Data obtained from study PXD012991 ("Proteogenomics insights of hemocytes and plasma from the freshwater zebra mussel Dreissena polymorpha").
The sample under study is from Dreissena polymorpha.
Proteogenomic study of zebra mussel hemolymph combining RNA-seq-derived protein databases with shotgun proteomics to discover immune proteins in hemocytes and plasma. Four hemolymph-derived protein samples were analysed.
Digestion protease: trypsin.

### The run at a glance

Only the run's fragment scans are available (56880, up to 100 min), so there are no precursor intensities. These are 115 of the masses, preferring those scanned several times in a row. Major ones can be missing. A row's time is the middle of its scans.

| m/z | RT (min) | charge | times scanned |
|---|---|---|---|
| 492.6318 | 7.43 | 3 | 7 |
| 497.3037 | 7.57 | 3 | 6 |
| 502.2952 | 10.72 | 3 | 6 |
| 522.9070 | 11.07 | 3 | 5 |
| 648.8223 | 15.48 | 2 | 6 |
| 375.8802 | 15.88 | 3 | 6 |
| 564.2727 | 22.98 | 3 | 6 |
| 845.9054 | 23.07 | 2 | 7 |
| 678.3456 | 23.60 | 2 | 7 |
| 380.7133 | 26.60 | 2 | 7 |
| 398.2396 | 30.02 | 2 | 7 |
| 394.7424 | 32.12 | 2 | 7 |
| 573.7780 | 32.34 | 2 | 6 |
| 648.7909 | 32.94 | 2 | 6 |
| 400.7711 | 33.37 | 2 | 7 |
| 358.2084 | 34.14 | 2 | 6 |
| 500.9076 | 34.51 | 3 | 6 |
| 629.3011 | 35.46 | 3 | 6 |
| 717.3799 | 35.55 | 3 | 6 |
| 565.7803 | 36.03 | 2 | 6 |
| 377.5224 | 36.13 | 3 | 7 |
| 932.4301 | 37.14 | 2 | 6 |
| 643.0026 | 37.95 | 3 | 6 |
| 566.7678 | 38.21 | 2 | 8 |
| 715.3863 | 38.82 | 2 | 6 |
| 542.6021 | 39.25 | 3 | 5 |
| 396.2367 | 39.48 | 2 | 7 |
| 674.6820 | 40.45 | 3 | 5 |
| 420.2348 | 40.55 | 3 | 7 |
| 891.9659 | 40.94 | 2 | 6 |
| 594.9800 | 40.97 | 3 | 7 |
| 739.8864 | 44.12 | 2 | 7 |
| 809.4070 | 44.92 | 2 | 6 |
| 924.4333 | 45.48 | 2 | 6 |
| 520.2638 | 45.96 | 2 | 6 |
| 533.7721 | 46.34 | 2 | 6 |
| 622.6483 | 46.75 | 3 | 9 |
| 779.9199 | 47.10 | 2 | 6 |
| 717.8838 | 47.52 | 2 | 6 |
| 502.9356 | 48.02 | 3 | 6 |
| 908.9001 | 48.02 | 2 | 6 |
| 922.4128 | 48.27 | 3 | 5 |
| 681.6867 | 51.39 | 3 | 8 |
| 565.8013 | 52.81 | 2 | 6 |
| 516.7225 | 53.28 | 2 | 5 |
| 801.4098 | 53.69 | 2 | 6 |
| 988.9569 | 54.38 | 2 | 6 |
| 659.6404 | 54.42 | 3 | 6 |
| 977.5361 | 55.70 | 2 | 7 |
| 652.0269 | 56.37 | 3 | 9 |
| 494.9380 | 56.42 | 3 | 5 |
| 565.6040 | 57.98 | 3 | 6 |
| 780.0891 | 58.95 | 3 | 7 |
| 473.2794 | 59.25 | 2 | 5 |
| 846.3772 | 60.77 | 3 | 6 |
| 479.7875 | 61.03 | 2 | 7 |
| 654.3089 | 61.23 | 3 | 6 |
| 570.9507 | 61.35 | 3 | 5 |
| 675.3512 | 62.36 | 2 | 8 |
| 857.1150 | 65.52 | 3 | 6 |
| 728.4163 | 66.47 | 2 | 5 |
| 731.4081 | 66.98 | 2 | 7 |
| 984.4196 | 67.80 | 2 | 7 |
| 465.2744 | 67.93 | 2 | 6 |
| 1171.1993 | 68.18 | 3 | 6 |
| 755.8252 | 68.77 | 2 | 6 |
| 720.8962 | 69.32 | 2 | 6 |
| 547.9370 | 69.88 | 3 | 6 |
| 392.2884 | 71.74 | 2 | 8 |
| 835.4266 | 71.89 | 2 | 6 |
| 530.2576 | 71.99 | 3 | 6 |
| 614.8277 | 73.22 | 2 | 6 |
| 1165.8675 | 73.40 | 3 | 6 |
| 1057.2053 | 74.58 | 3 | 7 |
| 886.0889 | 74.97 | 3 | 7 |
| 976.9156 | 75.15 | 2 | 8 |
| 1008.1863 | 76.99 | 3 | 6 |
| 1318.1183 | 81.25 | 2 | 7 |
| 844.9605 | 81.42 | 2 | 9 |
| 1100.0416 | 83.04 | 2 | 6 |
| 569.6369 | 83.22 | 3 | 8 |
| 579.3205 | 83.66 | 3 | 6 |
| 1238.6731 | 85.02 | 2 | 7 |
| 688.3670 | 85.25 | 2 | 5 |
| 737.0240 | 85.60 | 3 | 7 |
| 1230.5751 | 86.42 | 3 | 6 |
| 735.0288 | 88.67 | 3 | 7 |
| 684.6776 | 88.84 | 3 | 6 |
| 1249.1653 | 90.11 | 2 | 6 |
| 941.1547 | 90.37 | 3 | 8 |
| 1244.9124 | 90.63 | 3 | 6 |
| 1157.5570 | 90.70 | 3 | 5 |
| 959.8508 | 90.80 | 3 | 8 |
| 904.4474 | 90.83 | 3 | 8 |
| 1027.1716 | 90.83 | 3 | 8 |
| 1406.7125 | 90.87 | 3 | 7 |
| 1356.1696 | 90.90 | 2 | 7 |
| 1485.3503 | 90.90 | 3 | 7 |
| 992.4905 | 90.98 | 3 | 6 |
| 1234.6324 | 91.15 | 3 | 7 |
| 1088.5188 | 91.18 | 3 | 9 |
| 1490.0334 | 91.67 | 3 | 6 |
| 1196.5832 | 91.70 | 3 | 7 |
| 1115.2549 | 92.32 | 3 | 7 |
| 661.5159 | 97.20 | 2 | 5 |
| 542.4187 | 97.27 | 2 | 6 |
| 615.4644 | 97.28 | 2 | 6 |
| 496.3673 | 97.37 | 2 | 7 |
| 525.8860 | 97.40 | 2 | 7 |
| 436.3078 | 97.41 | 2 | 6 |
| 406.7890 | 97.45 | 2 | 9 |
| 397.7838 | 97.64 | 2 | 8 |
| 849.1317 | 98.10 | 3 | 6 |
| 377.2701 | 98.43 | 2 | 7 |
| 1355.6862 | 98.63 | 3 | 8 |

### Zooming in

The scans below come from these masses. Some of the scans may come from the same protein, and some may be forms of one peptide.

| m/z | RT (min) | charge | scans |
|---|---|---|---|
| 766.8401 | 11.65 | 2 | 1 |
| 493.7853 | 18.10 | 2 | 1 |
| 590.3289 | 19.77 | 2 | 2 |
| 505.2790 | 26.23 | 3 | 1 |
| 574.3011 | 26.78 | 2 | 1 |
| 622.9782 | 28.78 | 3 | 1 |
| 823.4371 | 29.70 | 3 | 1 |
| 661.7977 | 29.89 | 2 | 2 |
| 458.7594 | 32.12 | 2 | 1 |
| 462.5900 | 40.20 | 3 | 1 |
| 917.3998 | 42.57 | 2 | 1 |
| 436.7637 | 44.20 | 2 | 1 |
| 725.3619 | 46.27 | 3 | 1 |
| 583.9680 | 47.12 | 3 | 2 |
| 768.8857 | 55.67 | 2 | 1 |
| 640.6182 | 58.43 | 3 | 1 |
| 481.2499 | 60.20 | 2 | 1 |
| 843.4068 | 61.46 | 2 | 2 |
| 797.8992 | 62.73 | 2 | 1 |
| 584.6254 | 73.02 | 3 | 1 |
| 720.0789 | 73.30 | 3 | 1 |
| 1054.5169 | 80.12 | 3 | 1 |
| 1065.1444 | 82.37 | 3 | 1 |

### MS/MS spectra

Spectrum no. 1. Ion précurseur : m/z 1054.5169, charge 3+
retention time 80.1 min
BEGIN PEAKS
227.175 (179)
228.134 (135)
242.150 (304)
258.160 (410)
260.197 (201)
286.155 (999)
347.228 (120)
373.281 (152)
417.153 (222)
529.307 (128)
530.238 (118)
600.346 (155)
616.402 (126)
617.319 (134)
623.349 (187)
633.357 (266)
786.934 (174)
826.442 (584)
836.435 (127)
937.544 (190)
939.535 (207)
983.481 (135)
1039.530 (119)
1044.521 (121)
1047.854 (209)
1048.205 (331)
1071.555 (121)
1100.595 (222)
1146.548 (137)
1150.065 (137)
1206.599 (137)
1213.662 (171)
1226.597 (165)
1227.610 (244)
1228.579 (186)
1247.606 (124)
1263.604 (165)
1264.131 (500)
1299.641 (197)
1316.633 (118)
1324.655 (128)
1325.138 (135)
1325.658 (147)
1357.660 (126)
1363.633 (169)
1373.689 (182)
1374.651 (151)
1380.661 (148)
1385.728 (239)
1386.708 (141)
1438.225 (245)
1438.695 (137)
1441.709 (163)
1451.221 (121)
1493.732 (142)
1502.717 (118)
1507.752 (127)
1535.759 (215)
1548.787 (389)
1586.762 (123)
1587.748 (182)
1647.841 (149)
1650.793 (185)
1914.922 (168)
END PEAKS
Identified fragments:
  260.197 y2
  373.281 y3
  616.402 y6
  937.544 y9
  1100.595 y10
  1213.662 y11
  1385.728 y13
  1548.787 y14
  1647.841 y15
  1146.548 y20 2+
  1325.138 y23 2+
  1438.695 y25 2+
  286.155 b2
  1316.633 y23-NH3 2+
  1380.661 y24-NH3 2+
  258.160 a2
Top hit: VWVQNQDYTN[Deamidated]QHVYGDLYSSFSGVLLK - tentative or VWVQNQDYTNQHVYGDLYSSFSGVLLK via the M+1 peak - speculative or VWVQN[Deamidated]QDYTNQHVYGDLYSSFSGVLLK - speculative or VWVQNQDYTNQ[Deamidated]HVYGDLYSSFSGVLLK - speculative
From: C1q domain-containing protein (DPMN_087545, A0A9D4KSK7), if the peptide is right

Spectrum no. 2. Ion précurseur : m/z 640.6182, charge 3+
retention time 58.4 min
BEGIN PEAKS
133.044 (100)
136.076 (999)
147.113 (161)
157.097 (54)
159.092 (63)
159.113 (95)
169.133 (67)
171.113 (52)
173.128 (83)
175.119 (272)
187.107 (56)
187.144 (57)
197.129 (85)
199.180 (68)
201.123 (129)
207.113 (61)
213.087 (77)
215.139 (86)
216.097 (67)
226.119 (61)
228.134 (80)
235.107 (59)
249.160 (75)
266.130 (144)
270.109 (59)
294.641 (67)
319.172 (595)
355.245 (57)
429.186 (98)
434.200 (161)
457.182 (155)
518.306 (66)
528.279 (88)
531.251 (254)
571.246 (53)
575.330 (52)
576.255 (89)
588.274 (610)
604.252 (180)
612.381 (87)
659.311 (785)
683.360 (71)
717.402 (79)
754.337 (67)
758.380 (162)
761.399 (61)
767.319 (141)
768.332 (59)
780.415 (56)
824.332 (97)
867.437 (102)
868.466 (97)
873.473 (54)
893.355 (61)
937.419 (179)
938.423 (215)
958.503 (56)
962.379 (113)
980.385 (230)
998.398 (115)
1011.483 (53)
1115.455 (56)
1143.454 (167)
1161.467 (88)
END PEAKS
Identified fragments:
  175.119 y1
  319.172 y3
  434.200 y4
  531.251 y5
  266.130 y5 2+
  588.274 y6
  294.641 y6 2+
  659.311 y7
  758.380 y8
  457.182 b4
  604.252 b5
  767.319 b6
  824.332 b7
  998.398 b9
  1161.467 b10
  571.246 y6-NH3
  893.355 b8-H2O
  980.385 b9-H2O
  1143.454 b10-H2O
  235.107 a2
  429.186 a4
  576.255 a5
  171.113 int VA
  213.087 int PD
  226.119 int AGP
  228.134 int VAG
  270.109 int GPD
  136.076 immonium Y
Top hit: DFGHFYGSSYVAGPDGSR via the M+1 peak - firm
From: Beta-ureidopropionase (DPMN_001585, A0A9D4RQZ1)

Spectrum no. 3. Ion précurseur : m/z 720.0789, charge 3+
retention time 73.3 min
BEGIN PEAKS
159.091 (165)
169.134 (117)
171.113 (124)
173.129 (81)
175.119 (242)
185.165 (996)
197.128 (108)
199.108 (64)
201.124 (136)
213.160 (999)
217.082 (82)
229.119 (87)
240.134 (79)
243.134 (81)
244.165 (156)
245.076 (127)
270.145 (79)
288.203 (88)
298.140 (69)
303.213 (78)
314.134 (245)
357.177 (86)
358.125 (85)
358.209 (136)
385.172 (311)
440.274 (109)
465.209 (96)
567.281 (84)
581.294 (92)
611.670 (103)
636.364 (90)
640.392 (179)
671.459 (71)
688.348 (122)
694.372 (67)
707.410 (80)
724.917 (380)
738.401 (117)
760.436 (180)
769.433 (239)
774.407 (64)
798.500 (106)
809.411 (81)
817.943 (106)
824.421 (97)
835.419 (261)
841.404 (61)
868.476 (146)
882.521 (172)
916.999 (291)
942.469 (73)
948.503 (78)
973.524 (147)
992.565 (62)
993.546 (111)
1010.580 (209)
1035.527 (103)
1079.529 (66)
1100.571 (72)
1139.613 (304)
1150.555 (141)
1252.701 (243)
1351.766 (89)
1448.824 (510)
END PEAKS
Identified fragments:
  175.119 y1
  303.213 y2
  440.274 y3
  640.392 y5
  769.433 y6
  882.521 y7
  1010.580 y8
  1139.613 y9
  1252.701 y10
  1351.766 y11
  1448.824 y12
  724.917 y12 2+
  760.436 y13 2+
  817.943 y14 2+
  868.476 y15 2+
  916.999 y16 2+
  611.670 y16 3+
  973.524 y17 2+
  213.160 b2
  992.565 b18 2+
  993.546 y8-NH3
  185.165 a2
  169.134 int PV-CO
  171.113 int PT-CO
  173.129 int SL-CO
  197.128 int PV
  199.108 int PT
  201.124 int SL
  217.082 int TD
  243.134 int LE
  314.134 int PTD
  385.172 int PTDA
  581.294 int PTDAPV
Top hit: IVIPTDAPVLEQIESLHKR - firm
From: Beta-ureidopropionase (DPMN_001585, A0A9D4RQZ1)
Apparently also in the isolation window: SSIDSLFC[Carbamidomethyl]AVNPK (2+, m/z 719.36): y2 244.165, y3 358.209, y6 688.348, y7 835.419, y8 948.503, y9 1035.527, y10 1150.555

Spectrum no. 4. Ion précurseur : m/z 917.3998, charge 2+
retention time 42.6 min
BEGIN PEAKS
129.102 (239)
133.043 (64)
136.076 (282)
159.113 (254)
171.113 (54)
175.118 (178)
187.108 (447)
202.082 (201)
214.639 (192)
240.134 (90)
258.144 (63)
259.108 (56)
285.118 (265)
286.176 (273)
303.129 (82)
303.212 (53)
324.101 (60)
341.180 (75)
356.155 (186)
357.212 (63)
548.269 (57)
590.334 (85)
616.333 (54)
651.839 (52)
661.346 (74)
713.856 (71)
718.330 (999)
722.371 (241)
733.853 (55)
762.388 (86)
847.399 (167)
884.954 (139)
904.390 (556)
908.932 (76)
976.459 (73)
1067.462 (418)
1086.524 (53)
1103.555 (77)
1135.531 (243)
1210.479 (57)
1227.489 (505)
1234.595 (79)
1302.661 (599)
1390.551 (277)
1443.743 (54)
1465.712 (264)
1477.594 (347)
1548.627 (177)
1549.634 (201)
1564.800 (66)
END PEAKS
Identified fragments:
  175.118 y1
  718.330 y6
  904.390 y8
  1067.462 y9
  1227.489 y10
  1390.551 y11
  1477.594 y12
  1548.627 y13
  187.108 b2
  286.176 b3
  357.212 b4
  1210.479 y10-NH3
  159.113 a2
  171.113 int VA
  240.134 int VAS-H2O
  258.144 int VAS
  324.101 int YC[Carbamidomethyl]
  133.043 immonium C(cam)
  136.076 immonium Y
  1549.634 y13 M+1
Top hit: SVVASYC[Carbamidomethyl]YGEPTC[Carbamidomethyl]GQR - firm
From: Non-specific lipid-transfer protein (DPMN_081158, A0A9D3Y4L1)

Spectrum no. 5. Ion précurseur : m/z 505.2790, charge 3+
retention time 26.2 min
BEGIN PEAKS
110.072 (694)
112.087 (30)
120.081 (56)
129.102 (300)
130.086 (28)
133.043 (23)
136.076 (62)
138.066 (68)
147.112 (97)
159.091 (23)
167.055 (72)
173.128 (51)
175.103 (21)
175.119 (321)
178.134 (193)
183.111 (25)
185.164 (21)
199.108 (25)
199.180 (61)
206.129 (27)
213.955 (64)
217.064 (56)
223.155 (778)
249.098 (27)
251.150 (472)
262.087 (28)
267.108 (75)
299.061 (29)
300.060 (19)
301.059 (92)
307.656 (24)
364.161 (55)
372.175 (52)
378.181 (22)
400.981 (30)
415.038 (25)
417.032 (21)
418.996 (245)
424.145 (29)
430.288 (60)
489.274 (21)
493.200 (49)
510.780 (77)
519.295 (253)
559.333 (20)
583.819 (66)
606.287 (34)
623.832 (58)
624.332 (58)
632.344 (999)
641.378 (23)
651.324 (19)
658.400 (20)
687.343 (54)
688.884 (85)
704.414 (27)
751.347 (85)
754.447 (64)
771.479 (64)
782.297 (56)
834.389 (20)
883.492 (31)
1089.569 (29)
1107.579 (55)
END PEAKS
Identified fragments:
  175.119 y1
  430.288 y3
  559.333 y4
  658.400 y5
  771.479 y6
  519.295 y8 2+
  583.819 y9 2+
  632.344 y10 2+
  688.884 y11 2+
  251.150 b2
  307.656 b5 2+
  372.175 b6 2+
  641.378 y5-NH3
  883.492 y7-NH3
  510.780 y8-NH3 2+
  623.832 y10-NH3 2+
  223.155 a2
  249.098 int EH-H2O
  267.108 int EH
  364.161 int PEH
  493.200 int PEHE
  606.287 int PEHEL
  110.072 immonium H
  112.087 immonium R-NH3
  624.332 y10-NH3 2+ M+1
Top hit: HLPEHELVEVRR - firm
From: Beta-ureidopropionase (DPMN_001585, A0A9D4RQZ1)

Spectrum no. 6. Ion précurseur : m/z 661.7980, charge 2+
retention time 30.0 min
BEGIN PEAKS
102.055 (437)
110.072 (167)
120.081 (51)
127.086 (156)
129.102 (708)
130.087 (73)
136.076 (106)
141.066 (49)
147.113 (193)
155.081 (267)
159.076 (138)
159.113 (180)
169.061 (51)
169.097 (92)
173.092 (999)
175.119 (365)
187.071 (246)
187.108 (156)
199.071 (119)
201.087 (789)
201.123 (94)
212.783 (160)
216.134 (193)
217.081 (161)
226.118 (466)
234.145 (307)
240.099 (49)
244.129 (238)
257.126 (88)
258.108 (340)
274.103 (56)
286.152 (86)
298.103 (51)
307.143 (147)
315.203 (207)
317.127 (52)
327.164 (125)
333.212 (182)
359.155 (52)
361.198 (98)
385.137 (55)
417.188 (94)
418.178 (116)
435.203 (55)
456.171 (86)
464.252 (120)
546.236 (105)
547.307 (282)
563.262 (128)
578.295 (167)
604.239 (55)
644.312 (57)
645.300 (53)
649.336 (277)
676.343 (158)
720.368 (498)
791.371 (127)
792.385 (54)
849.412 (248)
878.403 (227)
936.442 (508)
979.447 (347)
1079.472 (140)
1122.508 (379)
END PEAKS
Identified fragments:
  147.113 y1
  234.145 y2
  333.212 y3
  464.252 y4
  578.295 y5
  649.336 y6
  720.368 y7
  849.412 y8
  936.442 y9
  1122.508 y11
  201.087 b2
  258.108 b3
  129.102 y1-H2O
  130.087 y1-NH3
  216.134 y2-H2O
  315.203 y3-H2O
  240.099 b3-H2O
  456.171 b5-H2O
  173.092 a2
  159.076 int EG-CO
  169.061 int EG-H2O
  187.071 int EG
  199.071 int ES-H2O
  217.081 int ES
  257.126 int AAN
  274.103 int GES
  317.127 int ANM
  359.155 int SEAA
  102.055 immonium E
Top hit: AEGESEAANMVSK - firm
From: Prohibitin (DPMN_007351, A0A9D4RVY5)
Apparently also in the isolation window: VSGVTSDIQQC[Carbamidomethyl]K (2+, m/z 661.32): b2 187.108, b3 244.129, y2 307.143, y3 435.203, y4 563.262, y5 676.343, y6 791.371, y7 878.403, y8 979.447

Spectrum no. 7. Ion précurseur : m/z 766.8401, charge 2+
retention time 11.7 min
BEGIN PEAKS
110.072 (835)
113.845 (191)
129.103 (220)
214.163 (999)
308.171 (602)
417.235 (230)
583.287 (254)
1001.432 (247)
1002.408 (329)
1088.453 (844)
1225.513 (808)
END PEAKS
Identified fragments:
  583.287 y5
  1001.432 y9
  1088.453 y10
  1225.513 y11
  308.171 b3
  110.072 immonium H
Top hit: LGHHSTSDDSSAYR - good
From: 2-oxoisovalerate dehydrogenase subunit alpha (DPMN_093686, A0A9D4R254)

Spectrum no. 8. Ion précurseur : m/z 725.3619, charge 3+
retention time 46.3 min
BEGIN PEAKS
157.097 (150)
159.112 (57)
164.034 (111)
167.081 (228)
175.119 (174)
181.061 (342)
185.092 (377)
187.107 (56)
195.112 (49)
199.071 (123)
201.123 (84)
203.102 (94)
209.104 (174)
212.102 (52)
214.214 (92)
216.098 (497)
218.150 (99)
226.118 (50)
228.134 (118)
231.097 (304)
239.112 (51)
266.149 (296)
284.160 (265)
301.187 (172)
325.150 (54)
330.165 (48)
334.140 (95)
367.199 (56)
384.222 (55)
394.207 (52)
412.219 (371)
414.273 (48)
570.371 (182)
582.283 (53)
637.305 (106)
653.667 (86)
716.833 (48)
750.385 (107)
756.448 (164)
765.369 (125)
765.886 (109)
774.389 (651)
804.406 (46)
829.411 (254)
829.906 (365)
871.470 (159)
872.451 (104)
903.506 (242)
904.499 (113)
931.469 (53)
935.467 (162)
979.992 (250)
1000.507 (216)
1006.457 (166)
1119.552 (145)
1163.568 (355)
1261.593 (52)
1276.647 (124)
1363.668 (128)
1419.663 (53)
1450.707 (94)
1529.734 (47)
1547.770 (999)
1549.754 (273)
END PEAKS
Identified fragments:
  218.150 y2
  159.112 y3 2+
  414.273 y4
  570.371 y5
  871.470 y8
  1000.507 y9
  1163.568 y10
  582.283 y10 2+
  1276.647 y11
  1363.668 y12
  1450.707 y13
  1547.770 y14
  774.389 y14 2+
  931.469 y17 2+
  979.992 y18 2+
  653.667 y18 3+
  216.098 b2
  201.123 y2-NH3
  829.411 y15-H2O 2+
  829.906 y15-NH3 2+
  199.071 b2-NH3
  157.097 int PS-CO
  167.081 int PS-H2O
  185.092 int PS
  187.107 int SV
  226.118 int QP
  228.134 int VQ
  266.149 int PSV-H2O
  284.160 int PSV
  412.219 int QPSV
Top hit: SQPSVQPSSLYEDADRPVAK - firm
From: Uncharacterized protein (DPMN_164669, A0A9D4IVU8)

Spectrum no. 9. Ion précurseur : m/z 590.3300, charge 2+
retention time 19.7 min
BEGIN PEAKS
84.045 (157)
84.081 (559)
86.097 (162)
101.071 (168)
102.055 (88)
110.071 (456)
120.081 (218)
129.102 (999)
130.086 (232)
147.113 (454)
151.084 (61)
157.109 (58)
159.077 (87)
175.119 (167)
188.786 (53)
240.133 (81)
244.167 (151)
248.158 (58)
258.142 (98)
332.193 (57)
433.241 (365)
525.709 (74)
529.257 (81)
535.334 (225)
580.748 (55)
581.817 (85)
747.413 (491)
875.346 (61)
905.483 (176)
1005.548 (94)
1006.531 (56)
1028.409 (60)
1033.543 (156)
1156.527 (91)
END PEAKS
Identified fragments:
  147.113 y1
  332.193 y3
  433.241 y4
  535.334 b5
  747.413 b7
  905.483 b9
  1033.543 b10
  129.102 y1-H2O
  130.086 y1-NH3
  258.142 y2-NH3
  1005.548 a10
  581.817 p-NH3 2+
  159.077 int TG
  84.045 immonium Q-NH3
  84.081 immonium K-NH3
  86.097 immonium L/I
  101.071 immonium Q
Top hit: RPLPAPDTGQK - firm
From: C2 domain-containing protein (DPMN_030489, A0A9D4M0X9)

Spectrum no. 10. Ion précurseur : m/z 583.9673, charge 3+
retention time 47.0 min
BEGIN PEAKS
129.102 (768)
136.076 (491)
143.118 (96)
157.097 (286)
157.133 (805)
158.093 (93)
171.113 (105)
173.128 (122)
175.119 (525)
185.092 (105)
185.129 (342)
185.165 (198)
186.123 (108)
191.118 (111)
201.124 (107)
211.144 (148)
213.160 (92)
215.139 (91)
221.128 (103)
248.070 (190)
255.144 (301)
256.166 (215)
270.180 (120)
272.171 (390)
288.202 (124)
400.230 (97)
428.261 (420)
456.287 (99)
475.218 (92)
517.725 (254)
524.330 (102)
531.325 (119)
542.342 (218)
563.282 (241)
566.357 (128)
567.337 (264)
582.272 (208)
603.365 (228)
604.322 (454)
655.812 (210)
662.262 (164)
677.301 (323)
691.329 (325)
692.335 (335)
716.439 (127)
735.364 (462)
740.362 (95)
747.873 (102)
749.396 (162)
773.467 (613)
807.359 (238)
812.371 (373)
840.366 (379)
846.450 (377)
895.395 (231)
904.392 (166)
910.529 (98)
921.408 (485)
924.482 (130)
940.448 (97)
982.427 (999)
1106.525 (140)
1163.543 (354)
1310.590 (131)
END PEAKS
Identified fragments:
  175.119 y1
  272.171 y2
  456.287 y4
  603.365 y5
  716.439 y6
  773.467 y7
  910.529 y8
  677.301 b6
  840.366 b7
  517.725 b9 2+
  158.093 y1-NH3
  255.144 y2-NH3
  812.371 a7
  136.076 immonium Y
Top hit: GRAYDNYHGLFIAPR - firm
From: C1q domain-containing protein (DPMN_087545, A0A9D4KSK7)

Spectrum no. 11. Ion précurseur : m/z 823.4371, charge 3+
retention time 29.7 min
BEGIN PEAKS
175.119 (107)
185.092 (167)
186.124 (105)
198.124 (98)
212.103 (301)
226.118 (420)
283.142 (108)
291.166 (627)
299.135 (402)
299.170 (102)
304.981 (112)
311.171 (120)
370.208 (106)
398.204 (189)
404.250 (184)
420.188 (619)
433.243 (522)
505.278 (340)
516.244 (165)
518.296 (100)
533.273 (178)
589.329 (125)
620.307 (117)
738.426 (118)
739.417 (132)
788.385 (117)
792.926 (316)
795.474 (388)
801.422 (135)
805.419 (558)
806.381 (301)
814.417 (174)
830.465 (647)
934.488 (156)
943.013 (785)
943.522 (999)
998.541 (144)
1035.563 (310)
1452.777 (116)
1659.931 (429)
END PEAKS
Identified fragments:
  433.243 y4
  738.426 y14 2+
  1659.931 y16
  830.465 y16 2+
  943.013 y18 2+
  1035.563 y20 2+
  185.092 b2
  299.135 b3
  398.204 b4
  934.488 y18-NH3 2+
  998.541 y19-NH3 2+
  370.208 a4
  283.142 int GQP
  311.171 int PNV
  943.522 y18 2+ M+1
Top hit: SPNVGQPQPSPAKRPLPAPDTGQK via the M+1 peak - good
From: C2 domain-containing protein (DPMN_030489, A0A9D4M0X9)

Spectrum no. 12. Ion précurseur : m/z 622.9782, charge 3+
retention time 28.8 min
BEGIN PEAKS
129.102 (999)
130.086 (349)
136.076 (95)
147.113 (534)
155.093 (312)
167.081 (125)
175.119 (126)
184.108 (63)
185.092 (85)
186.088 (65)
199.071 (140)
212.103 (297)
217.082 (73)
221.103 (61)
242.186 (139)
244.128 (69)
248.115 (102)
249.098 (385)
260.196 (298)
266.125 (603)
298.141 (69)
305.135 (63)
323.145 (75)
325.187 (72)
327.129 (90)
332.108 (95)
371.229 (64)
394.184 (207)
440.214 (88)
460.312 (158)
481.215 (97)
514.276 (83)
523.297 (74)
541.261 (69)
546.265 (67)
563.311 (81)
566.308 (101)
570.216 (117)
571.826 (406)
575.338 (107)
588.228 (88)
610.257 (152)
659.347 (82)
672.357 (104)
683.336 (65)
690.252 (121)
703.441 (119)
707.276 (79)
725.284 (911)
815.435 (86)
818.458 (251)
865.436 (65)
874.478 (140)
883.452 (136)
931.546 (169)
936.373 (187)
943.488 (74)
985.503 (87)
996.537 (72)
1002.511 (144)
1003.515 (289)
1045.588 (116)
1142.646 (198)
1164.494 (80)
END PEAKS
Identified fragments:
  147.113 y1
  260.196 y2
  460.312 y4
  575.338 y5
  703.441 y6
  818.458 y7
  931.546 y8
  1045.588 y9
  523.297 y9 2+
  1142.646 y10
  571.826 y10 2+
  865.436 y16 2+
  266.125 b2
  323.145 b3
  394.184 b4
  481.215 b5
  610.257 b6
  725.284 b7
  936.373 b9
  1164.494 b11
  129.102 y1-H2O
  130.086 y1-NH3
  242.186 y2-H2O
  563.311 y10-NH3 2+
  248.115 b2-H2O
  249.098 b2-NH3
  305.135 b3-H2O
  707.276 b7-H2O
  184.108 int PN-CO
  186.088 int QG
  199.071 int SE-H2O
  212.103 int PN
  217.082 int SE
  244.128 int DK
  325.187 int PNL
  327.129 int DPN
  332.108 int SED
  440.214 int DPNL
  683.336 int PNLDKD
Top hit: HQGASEDPNLDKDTVIK - firm
From: 2-oxoisovalerate dehydrogenase subunit alpha (DPMN_093686, A0A9D4R254)

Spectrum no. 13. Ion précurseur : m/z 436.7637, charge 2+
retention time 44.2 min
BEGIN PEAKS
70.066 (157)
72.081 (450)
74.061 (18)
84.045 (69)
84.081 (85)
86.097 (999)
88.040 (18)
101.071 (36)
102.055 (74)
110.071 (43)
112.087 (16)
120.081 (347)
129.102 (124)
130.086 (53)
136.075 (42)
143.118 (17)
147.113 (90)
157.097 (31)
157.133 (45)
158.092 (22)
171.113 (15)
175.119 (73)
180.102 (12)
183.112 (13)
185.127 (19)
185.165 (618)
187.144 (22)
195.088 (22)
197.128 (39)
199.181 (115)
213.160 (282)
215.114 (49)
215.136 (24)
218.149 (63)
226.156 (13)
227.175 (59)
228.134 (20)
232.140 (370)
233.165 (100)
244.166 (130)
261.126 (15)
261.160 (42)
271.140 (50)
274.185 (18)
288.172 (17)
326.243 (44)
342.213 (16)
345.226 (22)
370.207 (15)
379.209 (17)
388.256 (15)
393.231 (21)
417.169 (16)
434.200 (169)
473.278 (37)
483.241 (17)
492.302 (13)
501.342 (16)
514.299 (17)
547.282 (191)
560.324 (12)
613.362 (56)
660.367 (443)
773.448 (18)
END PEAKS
Identified fragments:
  175.119 y1
  232.140 y2
  434.200 y4
  547.282 y5
  660.367 y6
  773.448 y7
  213.160 b2
  326.243 b3
  158.092 y1-NH3
  215.114 y2-NH3
  417.169 y4-NH3
  185.165 a2
  199.181 int IL-CO
  227.175 int IL
  72.081 immonium V
  86.097 immonium L/I
  88.040 immonium D
  112.087 immonium R-NH3
Top hit: VILISDGR - firm
From: VWFA domain-containing protein (DPMN_113923, A0A9D4KJ73)

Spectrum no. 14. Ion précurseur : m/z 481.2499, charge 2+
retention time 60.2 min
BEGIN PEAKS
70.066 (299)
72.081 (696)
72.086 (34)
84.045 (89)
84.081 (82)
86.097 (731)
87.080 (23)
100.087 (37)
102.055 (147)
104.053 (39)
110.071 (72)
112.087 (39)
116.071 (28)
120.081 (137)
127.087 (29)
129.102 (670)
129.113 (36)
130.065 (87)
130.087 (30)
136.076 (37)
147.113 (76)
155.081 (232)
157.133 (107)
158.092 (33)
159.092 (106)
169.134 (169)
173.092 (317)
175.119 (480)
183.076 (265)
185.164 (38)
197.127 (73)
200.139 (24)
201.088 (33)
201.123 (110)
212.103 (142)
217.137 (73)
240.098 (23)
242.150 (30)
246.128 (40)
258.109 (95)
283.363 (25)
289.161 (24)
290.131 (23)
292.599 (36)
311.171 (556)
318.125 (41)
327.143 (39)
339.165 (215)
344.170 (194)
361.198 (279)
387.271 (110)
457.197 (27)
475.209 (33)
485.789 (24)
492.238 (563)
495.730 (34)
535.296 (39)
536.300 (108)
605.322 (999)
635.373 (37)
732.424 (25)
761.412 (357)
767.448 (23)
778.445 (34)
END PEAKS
Identified fragments:
  175.119 y1
  361.198 y2
  492.238 y3
  605.322 y4
  761.412 y6
  201.088 b2
  258.109 b3
  158.092 y1-NH3
  344.170 y2-NH3
  475.209 y3-NH3
  183.076 b2-H2O
  240.098 b3-H2O
  339.165 b4-H2O
  102.055 a1
  173.092 a2
  290.131 int MW-CO
  318.125 int MW
  72.081 immonium V
  84.045 immonium E-H2O
  86.097 immonium L/I
  104.053 immonium M
  112.087 immonium R-NH3
  129.113 immonium R
  159.092 immonium W
Top hit: EAGVLMWR - firm
From: 2-oxoisovalerate dehydrogenase subunit alpha (DPMN_093686, A0A9D4R254)

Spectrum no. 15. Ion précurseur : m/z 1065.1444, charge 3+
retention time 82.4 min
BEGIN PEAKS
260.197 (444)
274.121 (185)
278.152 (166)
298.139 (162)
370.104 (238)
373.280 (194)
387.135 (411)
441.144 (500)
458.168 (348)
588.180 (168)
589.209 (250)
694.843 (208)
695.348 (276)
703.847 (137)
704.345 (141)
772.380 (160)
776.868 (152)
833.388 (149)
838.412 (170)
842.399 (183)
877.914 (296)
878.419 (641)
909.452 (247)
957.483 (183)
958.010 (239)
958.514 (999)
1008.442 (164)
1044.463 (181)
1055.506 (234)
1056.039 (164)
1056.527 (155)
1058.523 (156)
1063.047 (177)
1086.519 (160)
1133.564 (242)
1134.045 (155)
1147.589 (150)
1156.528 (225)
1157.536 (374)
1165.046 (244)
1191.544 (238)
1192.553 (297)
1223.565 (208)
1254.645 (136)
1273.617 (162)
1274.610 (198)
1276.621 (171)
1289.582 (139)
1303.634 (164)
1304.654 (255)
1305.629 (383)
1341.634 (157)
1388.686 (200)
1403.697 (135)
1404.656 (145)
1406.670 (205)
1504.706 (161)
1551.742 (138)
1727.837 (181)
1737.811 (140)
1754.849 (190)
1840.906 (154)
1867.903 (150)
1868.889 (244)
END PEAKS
Identified fragments: -
Top hit: unassigned

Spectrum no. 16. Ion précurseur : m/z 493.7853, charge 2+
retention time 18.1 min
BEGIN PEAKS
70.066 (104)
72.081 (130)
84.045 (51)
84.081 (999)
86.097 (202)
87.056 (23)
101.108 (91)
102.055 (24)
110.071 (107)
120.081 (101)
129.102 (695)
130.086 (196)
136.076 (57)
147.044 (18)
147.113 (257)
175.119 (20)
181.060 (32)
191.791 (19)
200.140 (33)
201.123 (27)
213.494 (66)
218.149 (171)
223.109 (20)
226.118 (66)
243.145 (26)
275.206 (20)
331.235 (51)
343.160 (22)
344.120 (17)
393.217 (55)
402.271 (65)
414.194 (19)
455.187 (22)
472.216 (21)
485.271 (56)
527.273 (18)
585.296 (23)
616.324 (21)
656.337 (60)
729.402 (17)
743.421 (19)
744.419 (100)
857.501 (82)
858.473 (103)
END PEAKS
Identified fragments:
  147.113 y1
  218.149 y2
  331.235 y3
  402.271 y4
  744.419 y7
  858.473 y8
  243.145 b2
  472.216 b4
  585.296 b5
  656.337 b6
  129.102 y1-H2O
  130.086 y1-NH3
  200.140 y2-H2O
  201.123 y2-NH3
  226.118 b2-NH3
  455.187 b4-NH3
  101.108 a1
  485.271 p-NH3 2+
  343.160 int NDI
  344.120 int NND
  84.081 immonium K-NH3
  86.097 immonium L/I
  87.056 immonium N
Top hit: KNNDIALAK - firm
From: C2 domain-containing protein (DPMN_030489, A0A9D4M0X9)

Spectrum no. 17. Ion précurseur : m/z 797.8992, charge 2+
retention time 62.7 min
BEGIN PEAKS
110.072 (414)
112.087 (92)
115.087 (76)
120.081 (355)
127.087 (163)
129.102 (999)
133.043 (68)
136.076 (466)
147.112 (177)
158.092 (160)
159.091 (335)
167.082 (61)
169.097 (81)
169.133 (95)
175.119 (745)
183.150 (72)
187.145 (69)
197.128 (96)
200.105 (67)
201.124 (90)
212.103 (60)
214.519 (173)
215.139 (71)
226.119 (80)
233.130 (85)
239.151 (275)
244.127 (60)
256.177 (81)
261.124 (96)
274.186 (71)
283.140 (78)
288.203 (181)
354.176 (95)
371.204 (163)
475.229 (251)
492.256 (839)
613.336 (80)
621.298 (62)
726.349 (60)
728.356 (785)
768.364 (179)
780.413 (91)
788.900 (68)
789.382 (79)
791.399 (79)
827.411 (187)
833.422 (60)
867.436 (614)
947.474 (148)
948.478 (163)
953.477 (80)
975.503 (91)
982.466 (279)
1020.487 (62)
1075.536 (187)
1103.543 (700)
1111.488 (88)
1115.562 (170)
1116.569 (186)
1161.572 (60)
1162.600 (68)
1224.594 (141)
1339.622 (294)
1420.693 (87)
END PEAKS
Identified fragments:
  175.119 y1
  492.256 y4
  621.298 y5
  768.364 y6
  867.436 y7
  982.466 y8
  1111.488 y9
  1224.594 y10
  1339.622 y11
  256.177 b2
  371.204 b3
  613.336 b5
  728.356 b6
  827.411 b7
  1103.543 b9
  1420.693 b12
  158.092 y1-NH3
  475.229 y4-NH3
  239.151 b2-NH3
  354.176 b3-NH3
  1075.536 a9
  788.900 p-H2O 2+
  789.382 p-NH3 2+
  233.130 int PY-CO
  261.124 int PY
  112.087 immonium R-NH3
  120.081 immonium F
  136.076 immonium Y
Top hit: VRDLEDVFEPYGR - firm
From: Uncharacterized protein (DPMN_009549, A0A9D4RYB1)

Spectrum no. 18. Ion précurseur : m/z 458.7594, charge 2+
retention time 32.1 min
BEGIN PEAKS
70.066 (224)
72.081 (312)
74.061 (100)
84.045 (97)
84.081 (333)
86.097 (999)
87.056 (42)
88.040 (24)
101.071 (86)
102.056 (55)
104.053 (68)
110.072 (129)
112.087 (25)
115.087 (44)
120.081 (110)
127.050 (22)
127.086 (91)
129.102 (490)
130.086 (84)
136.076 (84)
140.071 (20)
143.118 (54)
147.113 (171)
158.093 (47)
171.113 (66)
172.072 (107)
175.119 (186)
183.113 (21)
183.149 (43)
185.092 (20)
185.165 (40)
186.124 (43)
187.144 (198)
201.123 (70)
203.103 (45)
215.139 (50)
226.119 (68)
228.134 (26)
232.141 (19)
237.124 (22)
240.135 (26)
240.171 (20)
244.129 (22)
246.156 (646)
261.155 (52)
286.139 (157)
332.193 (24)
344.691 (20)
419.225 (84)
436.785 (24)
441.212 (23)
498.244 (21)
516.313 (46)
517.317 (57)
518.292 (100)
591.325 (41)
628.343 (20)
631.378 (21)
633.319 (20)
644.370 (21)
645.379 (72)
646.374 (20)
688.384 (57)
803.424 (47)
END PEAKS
Identified fragments:
  147.113 y1
  261.155 y2
  332.193 y3
  419.225 y4
  518.292 y5
  631.378 y6
  803.424 y8
  171.113 b2
  286.139 b3
  129.102 y1-H2O
  130.086 y1-NH3
  244.129 y2-NH3
  143.118 a2
  72.081 immonium V
  84.081 immonium K-NH3
  86.097 immonium L/I
  87.056 immonium N
  88.040 immonium D
Top hit: LGDIVSANK - firm
From: C2 domain-containing protein (DPMN_030489, A0A9D4M0X9)

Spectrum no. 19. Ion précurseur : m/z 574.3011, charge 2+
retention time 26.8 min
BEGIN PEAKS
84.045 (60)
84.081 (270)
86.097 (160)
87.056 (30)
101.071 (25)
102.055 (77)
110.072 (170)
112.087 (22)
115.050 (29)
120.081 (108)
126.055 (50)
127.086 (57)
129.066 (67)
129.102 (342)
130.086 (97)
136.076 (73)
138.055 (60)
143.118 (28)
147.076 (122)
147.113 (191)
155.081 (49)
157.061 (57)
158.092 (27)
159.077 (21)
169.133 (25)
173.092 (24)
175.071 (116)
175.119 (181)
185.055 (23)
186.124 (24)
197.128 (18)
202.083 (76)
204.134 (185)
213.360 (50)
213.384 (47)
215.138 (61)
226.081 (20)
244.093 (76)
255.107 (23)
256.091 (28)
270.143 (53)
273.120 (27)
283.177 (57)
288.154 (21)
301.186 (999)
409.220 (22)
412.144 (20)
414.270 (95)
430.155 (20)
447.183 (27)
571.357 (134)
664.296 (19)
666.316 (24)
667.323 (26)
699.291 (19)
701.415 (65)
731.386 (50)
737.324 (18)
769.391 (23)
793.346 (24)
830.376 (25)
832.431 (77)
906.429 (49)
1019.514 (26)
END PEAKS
Identified fragments:
  147.113 y1
  204.134 y2
  301.186 y3
  414.270 y4
  701.415 y7
  175.071 b2
  447.183 b5
  129.102 y1-H2O
  130.086 y1-NH3
  186.124 y2-H2O
  283.177 y3-H2O
  157.061 b2-H2O
  244.093 b3-H2O
  430.155 b5-NH3
  147.076 a2
  127.086 int PG-CO
  155.081 int PG
  159.077 int AS
  202.083 int SN
  255.107 int SNA-H2O
  270.143 int STV-H2O
  273.120 int SNA
  288.154 int STV
  84.081 immonium K-NH3
  86.097 immonium L/I
  87.056 immonium N
Top hit: SSSNASTVIPGK - firm
From: Uncharacterized protein (DPMN_164669, A0A9D4IVU8)

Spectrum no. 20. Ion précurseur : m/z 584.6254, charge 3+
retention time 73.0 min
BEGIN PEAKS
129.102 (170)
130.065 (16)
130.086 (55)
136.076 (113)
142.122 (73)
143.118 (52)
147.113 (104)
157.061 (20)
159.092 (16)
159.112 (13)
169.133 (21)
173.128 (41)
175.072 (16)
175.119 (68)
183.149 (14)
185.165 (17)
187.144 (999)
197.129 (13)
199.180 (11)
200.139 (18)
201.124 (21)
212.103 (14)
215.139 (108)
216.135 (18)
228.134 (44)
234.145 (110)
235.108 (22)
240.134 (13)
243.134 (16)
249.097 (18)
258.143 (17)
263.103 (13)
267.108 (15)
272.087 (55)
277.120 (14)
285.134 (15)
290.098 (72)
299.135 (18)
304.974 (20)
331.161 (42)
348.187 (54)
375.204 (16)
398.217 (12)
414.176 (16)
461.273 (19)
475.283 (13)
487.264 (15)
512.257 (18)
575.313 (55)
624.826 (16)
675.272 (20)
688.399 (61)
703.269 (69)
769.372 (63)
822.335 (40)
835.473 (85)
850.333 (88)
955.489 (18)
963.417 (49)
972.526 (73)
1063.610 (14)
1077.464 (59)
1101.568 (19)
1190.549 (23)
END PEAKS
Identified fragments:
  147.113 y1
  234.145 y2
  348.187 y3
  461.273 y4
  575.313 y5
  688.399 y6
  835.473 y7
  972.526 y8
  1101.568 y9
  624.826 y10 2+
  769.372 y13 2+
  215.139 b2
  129.102 y1-H2O
  130.086 y1-NH3
  216.135 y2-H2O
  331.161 y3-NH3
  197.129 b2-H2O
  187.144 a2
  157.061 int SS-H2O
  173.128 int IS-CO
  175.072 int SS
  200.139 int IN-CO
  201.124 int IS
  228.134 int IN
  235.108 int DF-CO
  249.097 int EH-H2O
  263.103 int DF
  267.108 int EH
  272.087 int SSD-H2O
  277.120 int FE
  285.134 int HF
  290.098 int SSD
  375.204 int FIN
  398.217 int HFI
  414.176 int FEH
Top hit: TISSDFEHFINLNSK - firm
From: Cullin family profile domain-containing protein (DPMN_136674, A0A9D4G178)

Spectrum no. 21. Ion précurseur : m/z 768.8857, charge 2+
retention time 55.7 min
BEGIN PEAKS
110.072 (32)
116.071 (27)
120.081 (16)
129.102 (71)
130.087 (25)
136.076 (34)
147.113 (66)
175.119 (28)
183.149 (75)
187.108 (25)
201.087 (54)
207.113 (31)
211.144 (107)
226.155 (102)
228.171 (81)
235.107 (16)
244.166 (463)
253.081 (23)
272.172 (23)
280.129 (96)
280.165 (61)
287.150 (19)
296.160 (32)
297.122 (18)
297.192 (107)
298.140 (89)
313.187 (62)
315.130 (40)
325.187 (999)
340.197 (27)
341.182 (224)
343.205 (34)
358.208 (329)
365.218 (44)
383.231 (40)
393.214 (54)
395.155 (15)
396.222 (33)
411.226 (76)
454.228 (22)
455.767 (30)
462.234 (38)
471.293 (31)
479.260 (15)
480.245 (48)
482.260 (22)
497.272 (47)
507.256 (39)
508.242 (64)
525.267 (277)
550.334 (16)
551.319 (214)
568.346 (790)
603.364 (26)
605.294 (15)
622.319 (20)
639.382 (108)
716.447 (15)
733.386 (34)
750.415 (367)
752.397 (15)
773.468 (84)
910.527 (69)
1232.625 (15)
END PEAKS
Relative to scan 10, the neutral mass is about 213.12 Da lighter. Shared peaks include scan 10's y1, y2, y5, y6, y7 and y8.
Identified fragments:
  175.119 y1
  272.172 y2
  603.364 y5
  716.447 y6
  773.468 y7
  910.527 y8
  455.767 y8 2+
  235.107 b2
  207.113 a2
  110.072 immonium H
  120.081 immonium F
  136.076 immonium Y
Top hit: AYDNYHGLFIAPR - good
From: C1q domain-containing protein (DPMN_087545, A0A9D4KSK7)

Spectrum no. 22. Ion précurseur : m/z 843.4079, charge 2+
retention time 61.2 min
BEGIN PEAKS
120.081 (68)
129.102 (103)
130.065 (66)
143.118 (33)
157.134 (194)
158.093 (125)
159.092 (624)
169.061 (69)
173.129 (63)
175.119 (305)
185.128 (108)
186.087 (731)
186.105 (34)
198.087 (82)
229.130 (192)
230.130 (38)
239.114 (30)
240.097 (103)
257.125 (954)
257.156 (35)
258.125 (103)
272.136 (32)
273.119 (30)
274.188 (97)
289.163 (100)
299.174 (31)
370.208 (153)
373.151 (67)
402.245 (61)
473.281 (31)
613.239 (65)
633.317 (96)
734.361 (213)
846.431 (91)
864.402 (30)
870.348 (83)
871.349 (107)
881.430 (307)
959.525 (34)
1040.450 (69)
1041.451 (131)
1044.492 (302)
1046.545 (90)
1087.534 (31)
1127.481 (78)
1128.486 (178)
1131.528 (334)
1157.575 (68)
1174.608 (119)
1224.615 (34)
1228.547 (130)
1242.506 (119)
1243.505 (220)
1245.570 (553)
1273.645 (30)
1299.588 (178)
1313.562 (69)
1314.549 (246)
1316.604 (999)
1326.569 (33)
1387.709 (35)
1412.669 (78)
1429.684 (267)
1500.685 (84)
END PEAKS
Identified fragments:
  175.119 y1
  289.163 y2
  402.245 y3
  473.281 y4
  633.317 y5
  734.361 y6
  881.430 y7
  1044.492 y8
  1131.528 y9
  1245.570 y10
  1316.604 y11
  1429.684 y12
  186.087 b2
  257.125 b3
  370.208 b4
  272.136 y2-NH3
  864.402 y7-NH3
  1228.547 y10-NH3
  1299.588 y11-NH3
  1412.669 y12-NH3
  169.061 b2-NH3
  239.114 b3-H2O
  240.097 b3-NH3
  158.093 a2
  229.130 a3
  157.134 int AI-CO
  185.128 int AI
  273.119 int ANS
  120.081 immonium F
Top hit: NAAIANSYFTC[Carbamidomethyl]AINR - firm
From: Beta-ureidopropionase (DPMN_001585, A0A9D4RQZ1)
Apparently also in the isolation window: GLQNVQSIESLQDVR (2+, m/z 843.45): y2 274.188, b3 299.174, y7 846.431, y9 1046.545, y10 1174.608, y12 1387.709

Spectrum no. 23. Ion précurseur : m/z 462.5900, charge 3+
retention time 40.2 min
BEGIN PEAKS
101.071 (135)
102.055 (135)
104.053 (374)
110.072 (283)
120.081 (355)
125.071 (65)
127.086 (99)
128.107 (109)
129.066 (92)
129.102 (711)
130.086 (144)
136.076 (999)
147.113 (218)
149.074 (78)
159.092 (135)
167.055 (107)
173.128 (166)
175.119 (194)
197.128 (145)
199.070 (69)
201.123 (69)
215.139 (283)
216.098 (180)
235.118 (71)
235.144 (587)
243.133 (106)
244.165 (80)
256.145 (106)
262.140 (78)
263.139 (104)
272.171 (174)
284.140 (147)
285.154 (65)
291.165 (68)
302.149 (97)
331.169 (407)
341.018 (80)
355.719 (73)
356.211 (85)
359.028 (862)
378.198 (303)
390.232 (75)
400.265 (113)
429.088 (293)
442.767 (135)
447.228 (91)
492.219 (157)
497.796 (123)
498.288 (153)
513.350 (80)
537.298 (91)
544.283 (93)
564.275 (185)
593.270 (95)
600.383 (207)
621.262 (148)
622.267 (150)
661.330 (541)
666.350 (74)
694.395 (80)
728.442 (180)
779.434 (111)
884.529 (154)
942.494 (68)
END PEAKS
Identified fragments:
  175.119 y1
  272.171 y2
  400.265 y3
  513.350 y4
  600.383 y5
  728.442 y6
  884.529 y8
  442.767 y8 2+
  243.133 b2
  355.719 y6-H2O 2+
  356.211 y6-NH3 2+
  497.796 y9-H2O 2+
  498.288 y9-NH3 2+
  102.055 a1
  215.139 a2
  285.154 int QGV
  101.071 immonium Q
  104.053 immonium M
Top hit: ELMQGVQSIKPR - firm
From: TLDc domain-containing protein (DPMN_156845, A0A9D4FT26)

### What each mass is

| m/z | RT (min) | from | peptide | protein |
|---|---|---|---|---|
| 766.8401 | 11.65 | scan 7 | LGHHSTSDDSSAYR | 2-oxoisovalerate dehydrogenase subunit alpha (A0A9D4R254) |
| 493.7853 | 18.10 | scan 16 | KNNDIALAK | C2 domain-containing protein (A0A9D4M0X9) |
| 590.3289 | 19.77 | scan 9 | RPLPAPDTGQK | C2 domain-containing protein (A0A9D4M0X9) |
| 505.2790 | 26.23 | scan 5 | HLPEHELVEVRR | Beta-ureidopropionase (A0A9D4RQZ1) |
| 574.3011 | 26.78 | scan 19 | SSSNASTVIPGK | Uncharacterized protein (A0A9D4IVU8) |
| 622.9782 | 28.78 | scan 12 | HQGASEDPNLDKDTVIK | 2-oxoisovalerate dehydrogenase subunit alpha (A0A9D4R254) |
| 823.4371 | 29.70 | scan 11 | SPNVGQPQPSPAKRPLPAPDTGQK via the M+1 peak | C2 domain-containing protein (A0A9D4M0X9) |
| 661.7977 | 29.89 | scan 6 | AEGESEAANMVSK | Prohibitin (A0A9D4RVY5) |
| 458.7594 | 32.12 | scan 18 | LGDIVSANK | C2 domain-containing protein (A0A9D4M0X9) |
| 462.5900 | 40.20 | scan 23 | ELMQGVQSIKPR | TLDc domain-containing protein (A0A9D4FT26) |
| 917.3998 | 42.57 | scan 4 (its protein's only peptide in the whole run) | SVVASYC[Carbamidomethyl]YGEPTC[Carbamidomethyl]GQR | Non-specific lipid-transfer protein (A0A9D3Y4L1) (rests on one peptide) |
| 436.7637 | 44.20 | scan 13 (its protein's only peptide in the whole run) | VILISDGR | VWFA domain-containing protein (A0A9D4KJ73) (rests on one peptide) |
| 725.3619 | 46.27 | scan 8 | SQPSVQPSSLYEDADRPVAK | Uncharacterized protein (A0A9D4IVU8) |
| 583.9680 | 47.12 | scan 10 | GRAYDNYHGLFIAPR | C1q domain-containing protein (A0A9D4KSK7) |
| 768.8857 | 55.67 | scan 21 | AYDNYHGLFIAPR | C1q domain-containing protein (A0A9D4KSK7) |
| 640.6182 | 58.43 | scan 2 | DFGHFYGSSYVAGPDGSR via the M+1 peak | Beta-ureidopropionase (A0A9D4RQZ1) |
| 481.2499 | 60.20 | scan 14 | EAGVLMWR | 2-oxoisovalerate dehydrogenase subunit alpha (A0A9D4R254) |
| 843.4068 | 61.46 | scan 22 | NAAIANSYFTC[Carbamidomethyl]AINR | Beta-ureidopropionase (A0A9D4RQZ1) |
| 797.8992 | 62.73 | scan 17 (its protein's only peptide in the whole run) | VRDLEDVFEPYGR | Uncharacterized protein (A0A9D4RYB1) (rests on one peptide) |
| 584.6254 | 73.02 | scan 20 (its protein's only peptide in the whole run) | TISSDFEHFINLNSK | Cullin family profile domain-containing protein (A0A9D4G178) (rests on one peptide) |
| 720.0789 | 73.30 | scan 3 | IVIPTDAPVLEQIESLHKR | Beta-ureidopropionase (A0A9D4RQZ1) |
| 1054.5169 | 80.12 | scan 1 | VWVQNQDYTN[Deamidated]QHVYGDLYSSFSGVLLK (only a guess) | C1q domain-containing protein (A0A9D4KSK7), if the peptide is right |
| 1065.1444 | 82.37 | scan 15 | not assigned | - |

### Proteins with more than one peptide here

- Scans 2, 3, 5 and 22: 4 peptides of Beta-ureidopropionase (DPMN_001585, A0A9D4RQZ1). These scans cover residues 15-26, 80-98, 273-287 and 308-325 of its 384 residues.
- Scans 7, 12 and 14: 3 peptides of 2-oxoisovalerate dehydrogenase subunit alpha (DPMN_093686, A0A9D4R254). These scans cover residues 85-101, 157-164 and 330-343 of its 445 residues.
- Scans 8 and 19: 2 peptides of Uncharacterized protein (DPMN_164669, A0A9D4IVU8). These scans cover residues 258-269 and 684-703 of its 725 residues.
- Scans 9, 11, 16 and 18: 4 peptides of C2 domain-containing protein (DPMN_030489, A0A9D4M0X9). These scans cover residues 176-199, 232-240 and 322-330 of its 665 residues.
- Scans 10 and 21: 2 peptides of C1q domain-containing protein (DPMN_087545, A0A9D4KSK7). These scans cover residues 123-137 of its 222 residues. Scan 1 may belong here too.